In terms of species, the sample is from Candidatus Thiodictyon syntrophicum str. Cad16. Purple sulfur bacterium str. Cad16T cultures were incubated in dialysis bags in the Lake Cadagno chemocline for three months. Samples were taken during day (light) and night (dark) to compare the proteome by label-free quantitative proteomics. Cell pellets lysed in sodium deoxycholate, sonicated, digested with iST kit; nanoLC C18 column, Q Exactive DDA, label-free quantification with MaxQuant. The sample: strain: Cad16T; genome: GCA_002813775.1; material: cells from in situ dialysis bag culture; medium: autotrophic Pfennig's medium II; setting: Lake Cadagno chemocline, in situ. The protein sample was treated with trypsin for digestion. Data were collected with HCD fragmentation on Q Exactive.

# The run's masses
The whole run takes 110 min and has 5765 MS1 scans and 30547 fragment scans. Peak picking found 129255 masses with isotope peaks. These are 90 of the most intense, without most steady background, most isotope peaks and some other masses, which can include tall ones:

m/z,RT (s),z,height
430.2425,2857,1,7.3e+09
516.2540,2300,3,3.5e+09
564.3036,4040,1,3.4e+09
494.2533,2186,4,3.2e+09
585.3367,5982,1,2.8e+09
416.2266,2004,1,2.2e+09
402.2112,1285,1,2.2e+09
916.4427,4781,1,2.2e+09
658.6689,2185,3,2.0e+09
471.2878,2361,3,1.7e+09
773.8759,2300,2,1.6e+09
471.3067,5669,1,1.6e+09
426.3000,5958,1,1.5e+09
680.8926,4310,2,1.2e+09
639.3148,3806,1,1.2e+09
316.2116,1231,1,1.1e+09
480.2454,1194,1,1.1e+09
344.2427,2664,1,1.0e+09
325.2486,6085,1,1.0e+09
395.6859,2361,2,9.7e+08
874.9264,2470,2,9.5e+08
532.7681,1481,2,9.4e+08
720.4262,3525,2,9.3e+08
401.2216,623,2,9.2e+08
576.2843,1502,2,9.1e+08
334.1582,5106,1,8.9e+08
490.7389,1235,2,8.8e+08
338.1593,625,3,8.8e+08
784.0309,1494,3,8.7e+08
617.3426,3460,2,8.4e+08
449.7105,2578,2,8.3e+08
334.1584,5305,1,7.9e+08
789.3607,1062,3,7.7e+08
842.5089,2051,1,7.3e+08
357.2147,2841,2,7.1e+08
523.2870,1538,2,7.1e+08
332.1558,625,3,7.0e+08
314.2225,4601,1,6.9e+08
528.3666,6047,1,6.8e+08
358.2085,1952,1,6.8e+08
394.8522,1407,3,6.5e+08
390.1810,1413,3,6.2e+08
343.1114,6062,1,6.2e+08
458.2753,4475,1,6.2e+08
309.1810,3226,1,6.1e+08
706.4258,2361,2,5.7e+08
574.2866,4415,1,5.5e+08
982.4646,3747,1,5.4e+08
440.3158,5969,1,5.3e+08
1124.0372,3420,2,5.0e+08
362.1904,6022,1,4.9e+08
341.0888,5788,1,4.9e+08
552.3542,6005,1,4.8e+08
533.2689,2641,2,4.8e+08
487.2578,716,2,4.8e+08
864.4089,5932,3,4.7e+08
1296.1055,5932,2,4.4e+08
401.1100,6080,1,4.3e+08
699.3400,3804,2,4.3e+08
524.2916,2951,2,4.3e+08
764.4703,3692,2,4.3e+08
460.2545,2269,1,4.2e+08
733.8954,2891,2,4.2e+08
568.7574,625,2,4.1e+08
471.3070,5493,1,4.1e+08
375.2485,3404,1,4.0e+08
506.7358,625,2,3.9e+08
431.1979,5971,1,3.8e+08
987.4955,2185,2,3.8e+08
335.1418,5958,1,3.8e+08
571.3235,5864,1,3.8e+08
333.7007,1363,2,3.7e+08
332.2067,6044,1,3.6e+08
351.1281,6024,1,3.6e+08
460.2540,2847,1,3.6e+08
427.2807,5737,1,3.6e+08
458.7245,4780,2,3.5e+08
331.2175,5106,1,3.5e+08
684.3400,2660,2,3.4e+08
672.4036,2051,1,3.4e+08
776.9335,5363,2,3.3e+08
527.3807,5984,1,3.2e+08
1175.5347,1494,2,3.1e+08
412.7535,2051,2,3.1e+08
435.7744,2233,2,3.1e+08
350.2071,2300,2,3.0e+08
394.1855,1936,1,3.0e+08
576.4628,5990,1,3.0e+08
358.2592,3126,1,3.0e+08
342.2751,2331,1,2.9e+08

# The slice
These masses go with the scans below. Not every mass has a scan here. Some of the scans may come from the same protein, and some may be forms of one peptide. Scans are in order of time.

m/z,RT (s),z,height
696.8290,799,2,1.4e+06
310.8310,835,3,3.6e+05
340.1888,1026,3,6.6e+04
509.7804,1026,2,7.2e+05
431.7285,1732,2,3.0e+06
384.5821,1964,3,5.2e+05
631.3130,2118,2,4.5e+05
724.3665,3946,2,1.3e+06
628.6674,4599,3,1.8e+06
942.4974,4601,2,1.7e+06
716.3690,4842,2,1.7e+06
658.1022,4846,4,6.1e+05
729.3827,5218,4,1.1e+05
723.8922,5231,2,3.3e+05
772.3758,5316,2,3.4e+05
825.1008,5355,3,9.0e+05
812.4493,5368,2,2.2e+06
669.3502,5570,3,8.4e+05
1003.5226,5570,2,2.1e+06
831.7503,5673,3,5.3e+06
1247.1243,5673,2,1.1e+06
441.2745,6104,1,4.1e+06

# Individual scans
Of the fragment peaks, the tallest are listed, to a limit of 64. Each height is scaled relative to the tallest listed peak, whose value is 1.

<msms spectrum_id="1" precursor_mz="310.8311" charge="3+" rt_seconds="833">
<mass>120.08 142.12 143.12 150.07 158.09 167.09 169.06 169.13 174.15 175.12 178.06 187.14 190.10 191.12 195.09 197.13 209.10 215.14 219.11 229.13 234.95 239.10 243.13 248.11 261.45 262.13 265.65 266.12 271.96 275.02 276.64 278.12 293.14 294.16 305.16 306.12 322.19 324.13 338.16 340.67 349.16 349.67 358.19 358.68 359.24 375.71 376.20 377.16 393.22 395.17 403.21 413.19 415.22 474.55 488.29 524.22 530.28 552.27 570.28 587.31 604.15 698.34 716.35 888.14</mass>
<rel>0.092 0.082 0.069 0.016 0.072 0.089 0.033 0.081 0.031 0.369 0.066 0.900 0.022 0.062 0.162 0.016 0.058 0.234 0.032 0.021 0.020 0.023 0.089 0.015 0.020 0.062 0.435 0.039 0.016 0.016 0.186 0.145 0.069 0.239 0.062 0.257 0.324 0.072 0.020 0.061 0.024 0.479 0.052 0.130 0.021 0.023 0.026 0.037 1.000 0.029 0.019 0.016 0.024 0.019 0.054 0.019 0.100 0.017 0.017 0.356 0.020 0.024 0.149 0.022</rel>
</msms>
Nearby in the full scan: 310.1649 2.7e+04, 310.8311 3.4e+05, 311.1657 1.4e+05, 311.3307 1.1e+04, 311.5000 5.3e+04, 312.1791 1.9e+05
First choice: TLEGHAFR - confident
Protein: Bacterioferritin (THSYN_08615, A0A2K8U5Z0, Candidatus Thiodictyon)
Marked peaks:
120.08  Imm-F
158.09  y1-NH3
167.09  internal-GH-CO
175.12  y1
187.14  a2
191.12  internal-AF-CO
195.09  internal-GH
197.13  b2-H2O
209.10  internal-HA
215.14  b2
219.11  internal-AF
243.13  internal-LE
265.65  y4++
266.12  internal-GHA
294.16  y5++
306.12  internal-EGH-H2O
322.19  y2
324.13  internal-EGH
349.67  y6-H2O++
358.68  y6++
376.20  y3-NH3
393.22  y3
395.17  internal-EGHA
413.19  internal-GHAF
415.22  y7++
530.28  y4
570.28  y5-NH3
587.31  y5
698.34  y6-H2O
716.35  y6

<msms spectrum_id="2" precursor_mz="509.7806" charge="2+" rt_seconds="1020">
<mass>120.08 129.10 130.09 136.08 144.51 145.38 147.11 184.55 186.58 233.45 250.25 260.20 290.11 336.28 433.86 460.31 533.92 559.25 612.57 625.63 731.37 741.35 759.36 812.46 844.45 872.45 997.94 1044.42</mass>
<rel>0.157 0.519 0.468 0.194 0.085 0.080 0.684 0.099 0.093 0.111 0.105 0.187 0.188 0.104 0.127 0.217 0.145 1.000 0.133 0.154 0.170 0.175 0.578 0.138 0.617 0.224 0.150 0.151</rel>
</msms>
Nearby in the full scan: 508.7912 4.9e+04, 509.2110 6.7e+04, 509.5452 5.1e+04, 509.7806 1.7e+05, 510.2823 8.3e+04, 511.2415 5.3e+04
First choice: REGTDLSLK - probable
Protein: Small ribosomal subunit protein uS4 (rpsD, A0A2K8UDT6, Candidatus Thiodictyon)
Marked peaks:
129.10  y1-H2O
130.09  y1-NH3
147.11  y1
260.20  y2
460.31  y4
559.25  b5
731.37  a7
741.35  b7-H2O
759.36  b7
844.45  a8
872.45  b8

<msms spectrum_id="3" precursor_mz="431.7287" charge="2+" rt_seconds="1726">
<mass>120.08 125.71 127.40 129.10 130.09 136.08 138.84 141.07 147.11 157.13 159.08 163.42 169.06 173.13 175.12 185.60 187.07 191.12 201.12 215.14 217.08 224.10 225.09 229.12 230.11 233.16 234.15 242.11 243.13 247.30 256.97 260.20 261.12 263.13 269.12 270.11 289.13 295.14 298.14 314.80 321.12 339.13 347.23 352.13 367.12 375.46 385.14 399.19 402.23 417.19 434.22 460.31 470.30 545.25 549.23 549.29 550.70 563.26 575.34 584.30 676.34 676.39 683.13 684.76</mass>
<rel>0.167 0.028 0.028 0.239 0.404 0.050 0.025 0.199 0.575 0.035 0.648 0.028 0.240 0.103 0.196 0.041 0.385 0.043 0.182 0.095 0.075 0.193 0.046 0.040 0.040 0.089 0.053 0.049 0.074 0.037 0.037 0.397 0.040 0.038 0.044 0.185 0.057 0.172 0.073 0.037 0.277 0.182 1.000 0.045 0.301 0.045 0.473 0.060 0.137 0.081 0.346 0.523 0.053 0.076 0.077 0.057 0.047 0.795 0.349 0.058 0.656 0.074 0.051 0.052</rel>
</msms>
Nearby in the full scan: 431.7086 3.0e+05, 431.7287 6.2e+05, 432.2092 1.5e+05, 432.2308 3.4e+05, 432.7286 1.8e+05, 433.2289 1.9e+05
Against scan 2, the neutral mass is about 156.10 Da lighter. Recurring here: that scan's y1, y2 and y4.
First choice: EGTDLSLK - confident
Protein: Small ribosomal subunit protein uS4 (rpsD, A0A2K8UDT6, Candidatus Thiodictyon)
Marked peaks:
129.10  y1-H2O
130.09  y1-NH3
147.11  y1
159.08  a2
169.06  b2-H2O
173.13  internal-LS-CO
187.07  b2
201.12  internal-LS
217.08  internal-TD
229.12  internal-DL
260.20  y2
270.11  b3-H2O
347.23  y3
385.14  b4-H2O
460.31  y4
575.34  y5
676.39  y6

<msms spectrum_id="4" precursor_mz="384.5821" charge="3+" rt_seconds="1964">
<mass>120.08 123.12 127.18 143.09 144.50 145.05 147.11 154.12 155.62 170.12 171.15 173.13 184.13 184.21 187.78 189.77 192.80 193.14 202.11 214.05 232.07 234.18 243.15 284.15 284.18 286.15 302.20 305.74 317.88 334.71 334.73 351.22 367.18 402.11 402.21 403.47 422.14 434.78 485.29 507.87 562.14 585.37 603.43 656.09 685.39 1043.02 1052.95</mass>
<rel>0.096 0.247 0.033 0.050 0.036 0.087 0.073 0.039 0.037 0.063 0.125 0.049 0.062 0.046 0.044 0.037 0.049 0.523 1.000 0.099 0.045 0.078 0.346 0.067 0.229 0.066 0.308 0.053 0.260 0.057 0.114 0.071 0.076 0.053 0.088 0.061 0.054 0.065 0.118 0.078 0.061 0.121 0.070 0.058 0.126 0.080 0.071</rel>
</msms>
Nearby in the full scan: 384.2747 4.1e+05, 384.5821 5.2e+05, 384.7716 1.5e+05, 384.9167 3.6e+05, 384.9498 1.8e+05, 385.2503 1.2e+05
First choice: no confident match

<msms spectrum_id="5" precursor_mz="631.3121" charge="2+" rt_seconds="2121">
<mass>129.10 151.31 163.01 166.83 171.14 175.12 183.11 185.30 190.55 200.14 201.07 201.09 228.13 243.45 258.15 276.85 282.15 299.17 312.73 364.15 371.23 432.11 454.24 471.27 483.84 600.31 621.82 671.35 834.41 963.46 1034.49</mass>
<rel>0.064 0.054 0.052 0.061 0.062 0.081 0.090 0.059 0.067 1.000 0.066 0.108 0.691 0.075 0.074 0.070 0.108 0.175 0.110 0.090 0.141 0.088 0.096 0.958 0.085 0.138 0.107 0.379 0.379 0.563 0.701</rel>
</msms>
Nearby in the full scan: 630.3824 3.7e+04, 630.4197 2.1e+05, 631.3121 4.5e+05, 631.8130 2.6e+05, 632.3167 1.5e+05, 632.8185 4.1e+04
First choice: NLAEYAEPAQR - confident
Protein: Electron transfer flavoprotein-ubiquinone oxidoreductase (THSYN_06225, A0A2K8U4R8, Candidatus Thiodictyon)
Marked peaks:
175.12  y1
200.14  a2
201.09  internal-AE
228.13  b2
282.15  b3-NH3
299.17  b3
364.15  internal-AEY
454.24  y4-NH3
471.27  y4
600.31  y5
671.35  y6
834.41  y7
963.46  y8
1034.49  y9

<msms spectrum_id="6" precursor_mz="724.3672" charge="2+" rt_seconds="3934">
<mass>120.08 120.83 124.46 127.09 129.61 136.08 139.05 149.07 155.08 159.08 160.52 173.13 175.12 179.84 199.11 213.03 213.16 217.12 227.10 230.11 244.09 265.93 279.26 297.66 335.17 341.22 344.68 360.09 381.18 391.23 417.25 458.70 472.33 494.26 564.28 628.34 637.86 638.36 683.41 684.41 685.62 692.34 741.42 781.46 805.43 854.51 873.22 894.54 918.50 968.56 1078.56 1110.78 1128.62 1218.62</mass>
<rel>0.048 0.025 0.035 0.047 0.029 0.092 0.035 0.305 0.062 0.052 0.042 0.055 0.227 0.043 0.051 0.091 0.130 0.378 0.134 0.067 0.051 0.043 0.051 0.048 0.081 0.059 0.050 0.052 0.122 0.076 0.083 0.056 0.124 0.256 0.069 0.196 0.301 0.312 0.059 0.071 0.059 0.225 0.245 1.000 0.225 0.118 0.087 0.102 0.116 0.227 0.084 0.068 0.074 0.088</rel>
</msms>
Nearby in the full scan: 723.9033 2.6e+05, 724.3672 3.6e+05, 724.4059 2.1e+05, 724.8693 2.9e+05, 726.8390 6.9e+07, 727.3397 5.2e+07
First choice: GATGENLLQM[Oxidation]LER - confident
Protein: Small ribosomal subunit protein uS4 (rpsD, A0A2K8UDT6, Candidatus Thiodictyon)
Marked peaks:
175.12  y1
230.11  b3
417.25  y3
564.28  y4
628.34  y5-CH4SO
692.34  y5
741.42  y6-CH4SO
805.43  y6
854.51  y7-CH4SO
918.50  y7
968.56  y8-CH4SO
1218.62  y10

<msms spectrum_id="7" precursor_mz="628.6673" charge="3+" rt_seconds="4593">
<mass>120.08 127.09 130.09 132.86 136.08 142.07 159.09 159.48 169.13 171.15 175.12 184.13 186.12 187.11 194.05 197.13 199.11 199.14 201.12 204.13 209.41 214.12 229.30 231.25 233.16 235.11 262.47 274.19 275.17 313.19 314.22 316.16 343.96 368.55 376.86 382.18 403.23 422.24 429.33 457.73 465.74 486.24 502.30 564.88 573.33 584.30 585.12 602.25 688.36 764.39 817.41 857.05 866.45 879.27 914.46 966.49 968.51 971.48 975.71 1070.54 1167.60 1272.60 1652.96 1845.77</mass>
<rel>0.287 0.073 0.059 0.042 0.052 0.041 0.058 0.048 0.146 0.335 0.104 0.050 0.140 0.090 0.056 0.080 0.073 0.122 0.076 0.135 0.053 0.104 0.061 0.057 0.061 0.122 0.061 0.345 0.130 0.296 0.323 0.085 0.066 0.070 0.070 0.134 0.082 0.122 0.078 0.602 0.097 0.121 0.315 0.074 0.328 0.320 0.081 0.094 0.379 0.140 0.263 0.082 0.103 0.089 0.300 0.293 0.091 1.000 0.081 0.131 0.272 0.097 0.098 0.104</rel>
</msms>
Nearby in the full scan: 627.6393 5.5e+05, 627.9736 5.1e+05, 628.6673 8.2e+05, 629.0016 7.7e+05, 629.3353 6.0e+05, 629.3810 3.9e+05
First choice: VVNVASFPVGPEDAVEVR - confident
Protein: Small ribosomal subunit protein uS4 (rpsD, A0A2K8UDT6, Candidatus Thiodictyon)
Marked peaks:
120.08  Imm-F
169.13  internal-PV-CO
171.15  a2
175.12  y1
186.12  internal-VN-CO
197.13  internal-PV
199.14  b2
214.12  internal-VN
235.11  internal-SF
274.19  y2
313.19  b3
403.23  y3
457.73  y8++
486.24  y9++
502.30  y4
573.33  y5
584.30  y11++
688.36  y6
817.41  y7
914.46  y8
971.48  y9
1070.54  y10
1167.60  y11
Probable co-eluting peptide: QGTEWVDVTTDQVFAGK, charge 3, m/z 627.64; its peaks: y2 204.13, y3 275.17, y4 422.24, b5 602.25, y7 764.39, y9 966.49

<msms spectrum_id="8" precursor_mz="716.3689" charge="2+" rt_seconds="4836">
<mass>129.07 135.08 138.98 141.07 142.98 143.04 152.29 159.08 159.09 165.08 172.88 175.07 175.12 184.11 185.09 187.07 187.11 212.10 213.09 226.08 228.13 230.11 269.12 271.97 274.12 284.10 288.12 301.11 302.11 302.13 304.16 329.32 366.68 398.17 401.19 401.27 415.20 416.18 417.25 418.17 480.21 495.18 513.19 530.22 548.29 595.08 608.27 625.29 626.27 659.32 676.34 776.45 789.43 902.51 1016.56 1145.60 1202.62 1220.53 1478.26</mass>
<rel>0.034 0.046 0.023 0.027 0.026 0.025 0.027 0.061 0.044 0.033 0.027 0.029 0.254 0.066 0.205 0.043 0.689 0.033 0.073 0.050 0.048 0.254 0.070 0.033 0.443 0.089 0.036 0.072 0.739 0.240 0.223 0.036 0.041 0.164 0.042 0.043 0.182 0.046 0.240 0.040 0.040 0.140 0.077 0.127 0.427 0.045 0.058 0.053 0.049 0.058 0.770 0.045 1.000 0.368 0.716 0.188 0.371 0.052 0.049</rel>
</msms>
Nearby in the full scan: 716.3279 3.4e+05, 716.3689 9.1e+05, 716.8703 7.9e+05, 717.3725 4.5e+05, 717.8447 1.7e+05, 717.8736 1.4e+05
Relative to scan 6, this peptide measures about 16.00 Da lighter. The peaks in common include scan 6's b3, y1 and y3. Shifted by that mass: scan 6's y4 to 548.29, y5 to 676.34, y6 to 789.43, y7 to 902.51, y10 to 1202.62.
First choice: GATGENLLQMLER - confident
Protein: Small ribosomal subunit protein uS4 (rpsD, A0A2K8UDT6, Candidatus Thiodictyon)
Marked peaks:
129.07  b2
141.07  internal-TG-H2O
159.08  internal-TG
175.12  y1
187.07  internal-GE
212.10  b3-H2O
228.13  internal-NL
230.11  b3
269.12  b4-H2O
288.12  internal-TGE
301.11  internal-GEN
304.16  y2
398.17  b5-H2O
416.18  b5
417.25  y3
513.19  b6-NH3
530.22  b6
548.29  y4
625.29  b7-H2O
626.27  b7-NH3
659.32  y5-NH3
676.34  y5
789.43  y6
902.51  y7
1016.56  y8
1145.60  y9
1202.62  y10

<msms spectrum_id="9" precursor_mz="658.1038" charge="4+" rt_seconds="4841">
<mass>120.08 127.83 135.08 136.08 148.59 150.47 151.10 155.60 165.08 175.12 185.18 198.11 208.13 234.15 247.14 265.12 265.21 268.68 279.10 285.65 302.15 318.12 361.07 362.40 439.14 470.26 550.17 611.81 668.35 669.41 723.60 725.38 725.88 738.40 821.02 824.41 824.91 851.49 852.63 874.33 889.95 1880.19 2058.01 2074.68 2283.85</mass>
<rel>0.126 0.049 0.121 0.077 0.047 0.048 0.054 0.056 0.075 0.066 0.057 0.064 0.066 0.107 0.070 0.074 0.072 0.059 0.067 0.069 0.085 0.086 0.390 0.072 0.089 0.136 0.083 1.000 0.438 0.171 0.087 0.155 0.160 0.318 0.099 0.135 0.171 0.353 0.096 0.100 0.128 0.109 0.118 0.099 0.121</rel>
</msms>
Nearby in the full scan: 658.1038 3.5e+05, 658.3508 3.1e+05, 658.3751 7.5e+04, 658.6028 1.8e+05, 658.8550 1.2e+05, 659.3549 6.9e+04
First choice: RVPDRSDLPADINESLIVELYSK - probable
Protein: Small ribosomal subunit protein uS4 (rpsD, A0A2K8UDT6, Candidatus Thiodictyon)
Marked peaks:
120.08  b2-NH3++
136.08  Imm-Y
234.15  y2
470.26  b8++
611.81  b11++
668.35  b12++
725.38  b13++
725.88  b13++ isotope
738.40  y6
824.41  b15-H2O++
824.91  b15-H2O++ isotope
851.49  y7
889.95  b16++

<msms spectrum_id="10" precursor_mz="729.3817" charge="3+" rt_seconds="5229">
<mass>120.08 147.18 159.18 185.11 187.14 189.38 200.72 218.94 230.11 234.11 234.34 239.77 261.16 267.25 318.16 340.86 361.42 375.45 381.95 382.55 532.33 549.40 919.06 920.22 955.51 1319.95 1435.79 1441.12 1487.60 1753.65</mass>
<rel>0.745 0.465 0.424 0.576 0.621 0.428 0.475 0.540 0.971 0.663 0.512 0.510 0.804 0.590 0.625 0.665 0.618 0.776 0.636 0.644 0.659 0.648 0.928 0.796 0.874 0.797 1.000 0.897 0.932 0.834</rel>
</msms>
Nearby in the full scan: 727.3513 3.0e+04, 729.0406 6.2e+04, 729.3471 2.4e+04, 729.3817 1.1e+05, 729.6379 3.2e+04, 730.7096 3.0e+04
First choice: no reliable match

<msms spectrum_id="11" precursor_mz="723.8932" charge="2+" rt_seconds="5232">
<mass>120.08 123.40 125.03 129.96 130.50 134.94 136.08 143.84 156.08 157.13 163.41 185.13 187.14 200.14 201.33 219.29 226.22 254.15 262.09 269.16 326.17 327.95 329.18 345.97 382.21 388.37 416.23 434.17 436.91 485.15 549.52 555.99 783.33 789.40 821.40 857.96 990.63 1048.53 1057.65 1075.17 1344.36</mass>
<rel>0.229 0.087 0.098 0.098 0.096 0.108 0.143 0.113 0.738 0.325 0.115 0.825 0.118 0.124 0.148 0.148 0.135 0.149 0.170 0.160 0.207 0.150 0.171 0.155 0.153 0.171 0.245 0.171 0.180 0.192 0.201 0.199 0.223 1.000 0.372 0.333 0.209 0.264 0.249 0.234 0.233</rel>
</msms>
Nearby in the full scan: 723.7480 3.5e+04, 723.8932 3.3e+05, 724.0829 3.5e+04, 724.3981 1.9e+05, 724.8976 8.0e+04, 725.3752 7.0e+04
First choice: LALTNINQYFLH - confident
Protein: Bacterioferritin (THSYN_08615, A0A2K8U5Z0, Candidatus Thiodictyon)
Marked peaks:
120.08  Imm-F
136.08  Imm-Y
156.08  y1
157.13  a2
185.13  b2
269.16  y2
329.18  internal-LTN
416.23  y3
821.40  y6
1048.53  y8

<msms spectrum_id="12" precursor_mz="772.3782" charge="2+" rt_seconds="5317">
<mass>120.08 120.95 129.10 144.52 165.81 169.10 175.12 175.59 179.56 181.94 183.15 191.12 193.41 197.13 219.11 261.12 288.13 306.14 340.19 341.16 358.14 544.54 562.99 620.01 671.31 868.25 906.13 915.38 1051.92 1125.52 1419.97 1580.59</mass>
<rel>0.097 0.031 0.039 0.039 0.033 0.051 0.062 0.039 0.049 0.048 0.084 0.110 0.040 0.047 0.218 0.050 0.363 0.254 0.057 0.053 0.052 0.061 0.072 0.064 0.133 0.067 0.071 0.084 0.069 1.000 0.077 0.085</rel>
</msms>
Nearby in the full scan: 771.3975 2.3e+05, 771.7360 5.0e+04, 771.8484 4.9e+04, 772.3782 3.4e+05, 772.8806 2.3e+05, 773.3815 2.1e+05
First choice: AFSIPIEDFYEGR - confident
Protein: Uncharacterized protein (THSYN_12605, A0A2K8U843, Candidatus Thiodictyon)
Marked peaks:
120.08  Imm-F
175.12  y1
191.12  a2
219.11  b2
288.13  b3-H2O
306.14  b3
340.19  internal-PIE
671.31  y5
915.38  y7
1125.52  y9

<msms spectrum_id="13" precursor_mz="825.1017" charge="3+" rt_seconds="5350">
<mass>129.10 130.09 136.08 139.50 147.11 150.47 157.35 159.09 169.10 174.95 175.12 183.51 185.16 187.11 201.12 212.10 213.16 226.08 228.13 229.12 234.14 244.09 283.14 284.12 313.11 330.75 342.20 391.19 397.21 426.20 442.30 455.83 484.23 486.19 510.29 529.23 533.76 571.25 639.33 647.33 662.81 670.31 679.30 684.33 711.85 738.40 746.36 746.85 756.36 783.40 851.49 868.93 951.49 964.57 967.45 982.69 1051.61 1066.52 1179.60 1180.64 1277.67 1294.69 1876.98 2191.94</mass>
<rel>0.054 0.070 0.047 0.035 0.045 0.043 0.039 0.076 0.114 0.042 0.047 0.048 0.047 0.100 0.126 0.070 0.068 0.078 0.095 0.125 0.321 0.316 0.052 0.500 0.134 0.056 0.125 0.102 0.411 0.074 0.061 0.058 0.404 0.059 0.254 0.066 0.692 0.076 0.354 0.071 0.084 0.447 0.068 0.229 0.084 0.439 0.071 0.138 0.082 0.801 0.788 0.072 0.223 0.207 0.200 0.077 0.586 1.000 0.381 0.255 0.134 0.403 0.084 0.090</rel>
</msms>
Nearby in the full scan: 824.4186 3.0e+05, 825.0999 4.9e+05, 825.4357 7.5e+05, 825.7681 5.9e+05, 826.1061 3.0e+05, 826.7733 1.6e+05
Relative to scan 9, the neutral mass is about 156.10 Da lighter. The peaks in common include scan 9's y2, y6 and y7. Shifted by that mass, divided by the ion's charge: scan 9's b11++ to 533.76 (b10++ here), b13++ to 647.33 (b12++ here).
First choice: VPDRSDLPADINESLIVELYSK - confident
Protein: Small ribosomal subunit protein uS4 (rpsD, A0A2K8UDT6, Candidatus Thiodictyon)
Marked peaks:
129.10  y1-H2O
130.09  y1-NH3
136.08  Imm-Y
147.11  y1
169.10  internal-PA
185.16  internal-IV-CO
201.12  internal-SL
213.16  internal-IV
226.08  internal-NE-H2O
228.13  internal-IN
229.12  internal-DL
234.14  y2
244.09  internal-NE
284.12  internal-PAD
342.20  internal-IVE
397.21  y3
510.29  y4
533.76  b10++
571.25  internal-PDRSD
639.33  y5
647.33  b12++
670.31  b6
684.33  internal-PDRSDL
711.85  b13++
738.40  y6
746.36  b14-H2O++
746.85  b14-NH3++
783.40  b7
851.49  y7
951.49  b9
964.57  y8
1051.61  y9
1066.52  b10
1179.60  b11
1180.64  y10
1277.67  y11-NH3
1294.69  y11

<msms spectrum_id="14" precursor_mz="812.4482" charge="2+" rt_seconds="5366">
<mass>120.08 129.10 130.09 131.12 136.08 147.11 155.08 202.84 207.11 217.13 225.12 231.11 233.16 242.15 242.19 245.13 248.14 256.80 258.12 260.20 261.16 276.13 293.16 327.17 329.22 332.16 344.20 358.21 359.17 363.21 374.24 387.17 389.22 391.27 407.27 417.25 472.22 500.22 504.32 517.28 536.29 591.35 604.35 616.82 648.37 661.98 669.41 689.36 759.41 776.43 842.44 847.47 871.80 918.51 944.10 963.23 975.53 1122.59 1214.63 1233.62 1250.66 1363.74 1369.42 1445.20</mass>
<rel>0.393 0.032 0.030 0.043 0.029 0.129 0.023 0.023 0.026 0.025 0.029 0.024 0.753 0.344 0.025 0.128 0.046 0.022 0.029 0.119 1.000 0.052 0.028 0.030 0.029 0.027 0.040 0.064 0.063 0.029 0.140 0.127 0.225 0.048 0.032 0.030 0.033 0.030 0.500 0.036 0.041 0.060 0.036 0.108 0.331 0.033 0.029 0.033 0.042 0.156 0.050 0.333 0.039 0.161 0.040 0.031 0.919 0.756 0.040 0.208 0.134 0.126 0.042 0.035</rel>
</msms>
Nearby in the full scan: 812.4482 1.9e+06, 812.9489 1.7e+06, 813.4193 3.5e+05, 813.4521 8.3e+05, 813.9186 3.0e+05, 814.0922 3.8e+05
First choice: none found

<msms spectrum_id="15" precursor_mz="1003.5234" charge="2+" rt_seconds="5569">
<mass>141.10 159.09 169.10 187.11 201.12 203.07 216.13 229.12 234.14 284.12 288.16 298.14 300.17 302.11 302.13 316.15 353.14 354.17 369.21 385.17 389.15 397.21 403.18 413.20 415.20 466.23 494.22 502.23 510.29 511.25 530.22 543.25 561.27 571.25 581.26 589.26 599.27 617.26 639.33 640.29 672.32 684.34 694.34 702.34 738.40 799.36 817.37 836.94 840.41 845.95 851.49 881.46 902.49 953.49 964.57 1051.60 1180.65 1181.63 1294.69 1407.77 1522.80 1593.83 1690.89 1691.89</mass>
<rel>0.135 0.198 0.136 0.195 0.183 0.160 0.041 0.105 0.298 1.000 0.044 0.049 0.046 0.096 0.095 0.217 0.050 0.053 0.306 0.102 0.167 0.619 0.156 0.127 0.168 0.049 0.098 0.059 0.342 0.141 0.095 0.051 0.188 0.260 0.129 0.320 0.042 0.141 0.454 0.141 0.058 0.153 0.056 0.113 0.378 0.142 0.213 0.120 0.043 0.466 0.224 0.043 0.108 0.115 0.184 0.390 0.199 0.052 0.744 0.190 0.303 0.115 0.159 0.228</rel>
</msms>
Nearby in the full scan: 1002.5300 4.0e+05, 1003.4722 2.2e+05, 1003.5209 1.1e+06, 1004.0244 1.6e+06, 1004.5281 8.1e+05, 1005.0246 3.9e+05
Against scan 13, this peptide measures about 467.25 Da lighter. Recurring here: that scan's y4, y5, y6, y7, y8, y9, y10 and y11. Moved by the same mass: that scan's b6 to 203.07 (b2 here), b7 to 316.15 (b3 here), b10 to 599.27 (b6 here).
First choice: SDLPADINESLIVELYSK - confident
Protein: Small ribosomal subunit protein uS4 (rpsD, A0A2K8UDT6, Candidatus Thiodictyon)
Marked peaks:
141.10  internal-PA-CO
169.10  internal-PA
201.12  internal-SL
203.07  b2
216.13  y2-H2O
229.12  internal-DL
234.14  y2
284.12  internal-PAD
288.16  a3
298.14  b3-H2O
316.15  b3
397.21  y3
413.20  b4
466.23  b5-H2O
510.29  y4
511.25  internal-PADIN
581.26  b6-H2O
599.27  b6
639.33  y5
640.29  internal-PADINE
694.34  b7-H2O
738.40  y6
836.94  y15-H2O++
845.95  y15++
851.49  y7
902.49  y16++
964.57  y8
1051.60  y9
1180.65  y10
1294.69  y11
1407.77  y12
1522.80  y13
1593.83  y14
1690.89  y15
1691.89  y15 isotope

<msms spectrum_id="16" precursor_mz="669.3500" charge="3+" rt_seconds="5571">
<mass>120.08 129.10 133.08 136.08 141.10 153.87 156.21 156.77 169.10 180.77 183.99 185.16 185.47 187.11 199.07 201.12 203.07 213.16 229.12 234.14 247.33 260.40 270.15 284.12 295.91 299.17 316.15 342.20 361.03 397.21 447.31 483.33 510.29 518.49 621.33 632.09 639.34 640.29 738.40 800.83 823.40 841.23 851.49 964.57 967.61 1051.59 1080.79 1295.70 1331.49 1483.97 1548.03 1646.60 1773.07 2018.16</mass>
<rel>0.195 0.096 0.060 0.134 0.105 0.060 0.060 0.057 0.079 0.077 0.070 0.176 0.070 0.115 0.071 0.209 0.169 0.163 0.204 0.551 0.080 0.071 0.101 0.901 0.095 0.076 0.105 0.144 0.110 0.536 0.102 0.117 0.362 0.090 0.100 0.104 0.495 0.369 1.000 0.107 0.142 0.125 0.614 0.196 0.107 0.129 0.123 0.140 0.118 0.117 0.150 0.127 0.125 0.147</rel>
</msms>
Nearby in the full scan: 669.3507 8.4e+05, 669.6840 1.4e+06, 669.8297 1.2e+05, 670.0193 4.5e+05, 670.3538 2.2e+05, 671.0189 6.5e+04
Same neutral mass as scan 15, at another charge and at about the same time. Shared peaks include scan 15's b3, y2, y3, y4, y5, y6, y7 and y8.
First choice: SDLPADINESLIVELYSK - confident
Protein: Small ribosomal subunit protein uS4 (rpsD, A0A2K8UDT6, Candidatus Thiodictyon)
Marked peaks:
129.10  y1-H2O
136.08  Imm-Y
141.10  internal-PA-CO
169.10  internal-PA
185.16  internal-IV-CO
201.12  internal-SL
203.07  b2
213.16  internal-IV
229.12  internal-DL
234.14  y2
284.12  internal-PAD
316.15  b3
342.20  internal-IVE
397.21  y3
510.29  y4
621.33  y5-H2O
639.34  y5
640.29  internal-PADINE
738.40  y6
851.49  y7
964.57  y8

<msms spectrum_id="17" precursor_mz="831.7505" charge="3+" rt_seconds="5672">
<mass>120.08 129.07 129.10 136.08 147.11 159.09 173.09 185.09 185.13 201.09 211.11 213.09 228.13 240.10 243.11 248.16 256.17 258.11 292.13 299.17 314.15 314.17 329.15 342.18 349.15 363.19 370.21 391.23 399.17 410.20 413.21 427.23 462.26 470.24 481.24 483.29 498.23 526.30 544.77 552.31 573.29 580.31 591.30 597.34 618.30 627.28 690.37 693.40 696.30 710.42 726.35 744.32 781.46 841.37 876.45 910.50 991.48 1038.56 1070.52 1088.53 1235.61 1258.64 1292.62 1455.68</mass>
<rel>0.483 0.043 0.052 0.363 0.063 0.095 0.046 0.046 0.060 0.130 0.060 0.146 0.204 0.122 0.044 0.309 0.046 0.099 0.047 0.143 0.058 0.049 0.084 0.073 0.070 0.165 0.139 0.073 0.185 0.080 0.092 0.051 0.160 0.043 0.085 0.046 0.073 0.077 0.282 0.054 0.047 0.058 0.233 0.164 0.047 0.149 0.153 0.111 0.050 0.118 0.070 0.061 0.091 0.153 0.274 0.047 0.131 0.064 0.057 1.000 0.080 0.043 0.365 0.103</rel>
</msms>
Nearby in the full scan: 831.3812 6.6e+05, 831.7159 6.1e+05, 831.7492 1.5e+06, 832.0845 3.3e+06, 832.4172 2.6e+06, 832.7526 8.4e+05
First choice: VQNALALAEQYGFPDWVEVDTK - confident
Protein: Small ribosomal subunit protein uS4 (rpsD, A0A2K8UDT6, Candidatus Thiodictyon)
Marked peaks:
120.08  Imm-F
129.10  y1-H2O
136.08  Imm-Y
147.11  y1
159.09  Imm-W
173.09  y3-H2O++
185.09  internal-PD-CO
185.13  internal-AL
201.09  internal-AE
211.11  b2-NH3
213.09  internal-PD
228.13  b2
240.10  internal-EQ-H2O
243.11  internal-QN
248.16  y2
256.17  internal-ALA
258.11  internal-EQ
292.13  internal-QY
299.17  internal-NAL
314.15  internal-QNA
314.17  internal-LAE
329.15  internal-AEQ
342.18  b3
349.15  internal-QYG
363.19  y3
370.21  internal-NALA
399.17  internal-PDW
413.21  b4
427.23  internal-QNAL
462.26  y4
498.23  internal-PDWV
526.30  b5
544.77  y9++
573.29  y5-H2O
580.31  b6-NH3
591.30  y5
597.34  b6
618.30  y10++
627.28  internal-PDWVE
690.37  y6
693.40  b7-NH3
710.42  b7
726.35  internal-PDWVEV
781.46  b8
876.45  y7
910.50  b9
991.48  y8
1038.56  b10
1070.52  y9-H2O
1088.53  y9
1235.61  y10
1258.64  b12
1292.62  y11
1455.68  y12

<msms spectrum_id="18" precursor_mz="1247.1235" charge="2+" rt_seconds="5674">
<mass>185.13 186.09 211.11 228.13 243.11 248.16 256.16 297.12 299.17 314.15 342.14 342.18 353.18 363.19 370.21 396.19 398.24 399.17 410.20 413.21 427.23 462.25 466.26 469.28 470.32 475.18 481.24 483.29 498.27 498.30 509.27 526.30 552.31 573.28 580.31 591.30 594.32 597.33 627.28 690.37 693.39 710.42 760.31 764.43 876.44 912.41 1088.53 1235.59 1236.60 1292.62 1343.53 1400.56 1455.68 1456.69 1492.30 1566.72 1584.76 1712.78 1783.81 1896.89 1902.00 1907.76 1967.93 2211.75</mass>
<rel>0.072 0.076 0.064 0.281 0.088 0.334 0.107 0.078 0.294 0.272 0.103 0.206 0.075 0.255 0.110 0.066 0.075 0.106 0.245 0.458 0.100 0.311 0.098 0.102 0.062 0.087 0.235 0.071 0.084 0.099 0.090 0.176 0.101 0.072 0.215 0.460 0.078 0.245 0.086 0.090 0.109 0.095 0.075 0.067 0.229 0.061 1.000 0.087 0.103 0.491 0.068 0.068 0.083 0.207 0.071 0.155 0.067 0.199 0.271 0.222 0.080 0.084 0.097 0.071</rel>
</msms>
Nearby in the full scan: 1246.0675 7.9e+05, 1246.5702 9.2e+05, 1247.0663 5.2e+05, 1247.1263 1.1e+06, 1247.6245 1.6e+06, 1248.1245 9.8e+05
Same neutral mass as scan 17, in a different charge state and at about the same time. Shared peaks include that scan's y4, y5, y6, y7, y9, y10, y11 and y12.
First choice: VQNALALAEQYGFPDWVEVDTK - confident
Protein: Small ribosomal subunit protein uS4 (rpsD, A0A2K8UDT6, Candidatus Thiodictyon)
Marked peaks:
185.13  internal-AL
186.09  internal-NA
211.11  b2-NH3
228.13  b2
243.11  internal-QN
248.16  y2
256.16  internal-ALA
299.17  internal-NAL
314.15  internal-QNA
342.18  b3
363.19  y3
370.21  internal-NALA
396.19  b4-NH3
399.17  internal-PDW
413.21  b4
427.23  internal-QNAL
462.25  y4
498.30  a5
509.27  b5-NH3
526.30  b5
573.28  y5-H2O
580.31  b6-NH3
591.30  y5
597.33  b6
627.28  internal-PDWVE
690.37  y6
693.39  b7-NH3
710.42  b7
764.43  b8-NH3
876.44  y7
1088.53  y9
1235.59  y10
1236.60  y10 isotope
1292.62  y11
1455.68  y12
1566.72  y13-NH3
1712.78  y14
1783.81  y15
1896.89  y16
1967.93  y17

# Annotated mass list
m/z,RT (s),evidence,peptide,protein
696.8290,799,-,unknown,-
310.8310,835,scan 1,TLEGHAFR,Bacterioferritin (A0A2K8U5Z0)
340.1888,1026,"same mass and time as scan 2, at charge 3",REGTDLSLK,rpsD
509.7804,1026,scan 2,REGTDLSLK,rpsD
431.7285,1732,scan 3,EGTDLSLK,rpsD
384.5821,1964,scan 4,unknown,-
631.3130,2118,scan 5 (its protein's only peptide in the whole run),NLAEYAEPAQR,Electron transfer flavoprotein-ubiquinone oxidoreductase (A0A2K8U4R8) (rests on one peptide)
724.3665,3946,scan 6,GATGENLLQM[Oxidation]LER,rpsD
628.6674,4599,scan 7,VVNVASFPVGPEDAVEVR,rpsD
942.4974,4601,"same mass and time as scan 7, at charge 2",VVNVASFPVGPEDAVEVR,rpsD
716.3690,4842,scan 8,GATGENLLQMLER,rpsD
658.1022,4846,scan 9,RVPDRSDLPADINESLIVELYSK,rpsD
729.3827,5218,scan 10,unknown,-
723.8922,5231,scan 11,LALTNINQYFLH,Bacterioferritin (A0A2K8U5Z0)
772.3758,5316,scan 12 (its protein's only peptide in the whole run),AFSIPIEDFYEGR,Uncharacterized protein (A0A2K8U843) (rests on one peptide)
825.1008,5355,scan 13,VPDRSDLPADINESLIVELYSK,rpsD
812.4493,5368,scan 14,unknown,-
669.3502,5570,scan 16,SDLPADINESLIVELYSK,rpsD
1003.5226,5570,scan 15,SDLPADINESLIVELYSK,rpsD
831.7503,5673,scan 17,VQNALALAEQYGFPDWVEVDTK,rpsD
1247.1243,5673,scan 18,VQNALALAEQYGFPDWVEVDTK,rpsD
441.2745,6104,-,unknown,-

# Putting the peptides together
- Scans 1 and 11: 2 peptides of Bacterioferritin (THSYN_08615, A0A2K8U5Z0, Candidatus Thiodictyon). These scans cover residues 17-28 and 39-46 of its 154 residues.
- Scans 2, 3, 6, 7, 8, 9, 13, 15, 16, 17 and 18: 8 peptides of Small ribosomal subunit protein uS4 (rpsD, A0A2K8UDT6, Candidatus Thiodictyon). These scans cover residues 14-22, 84-96, 129-146, 155-176 and 184-206 of its 206 residues.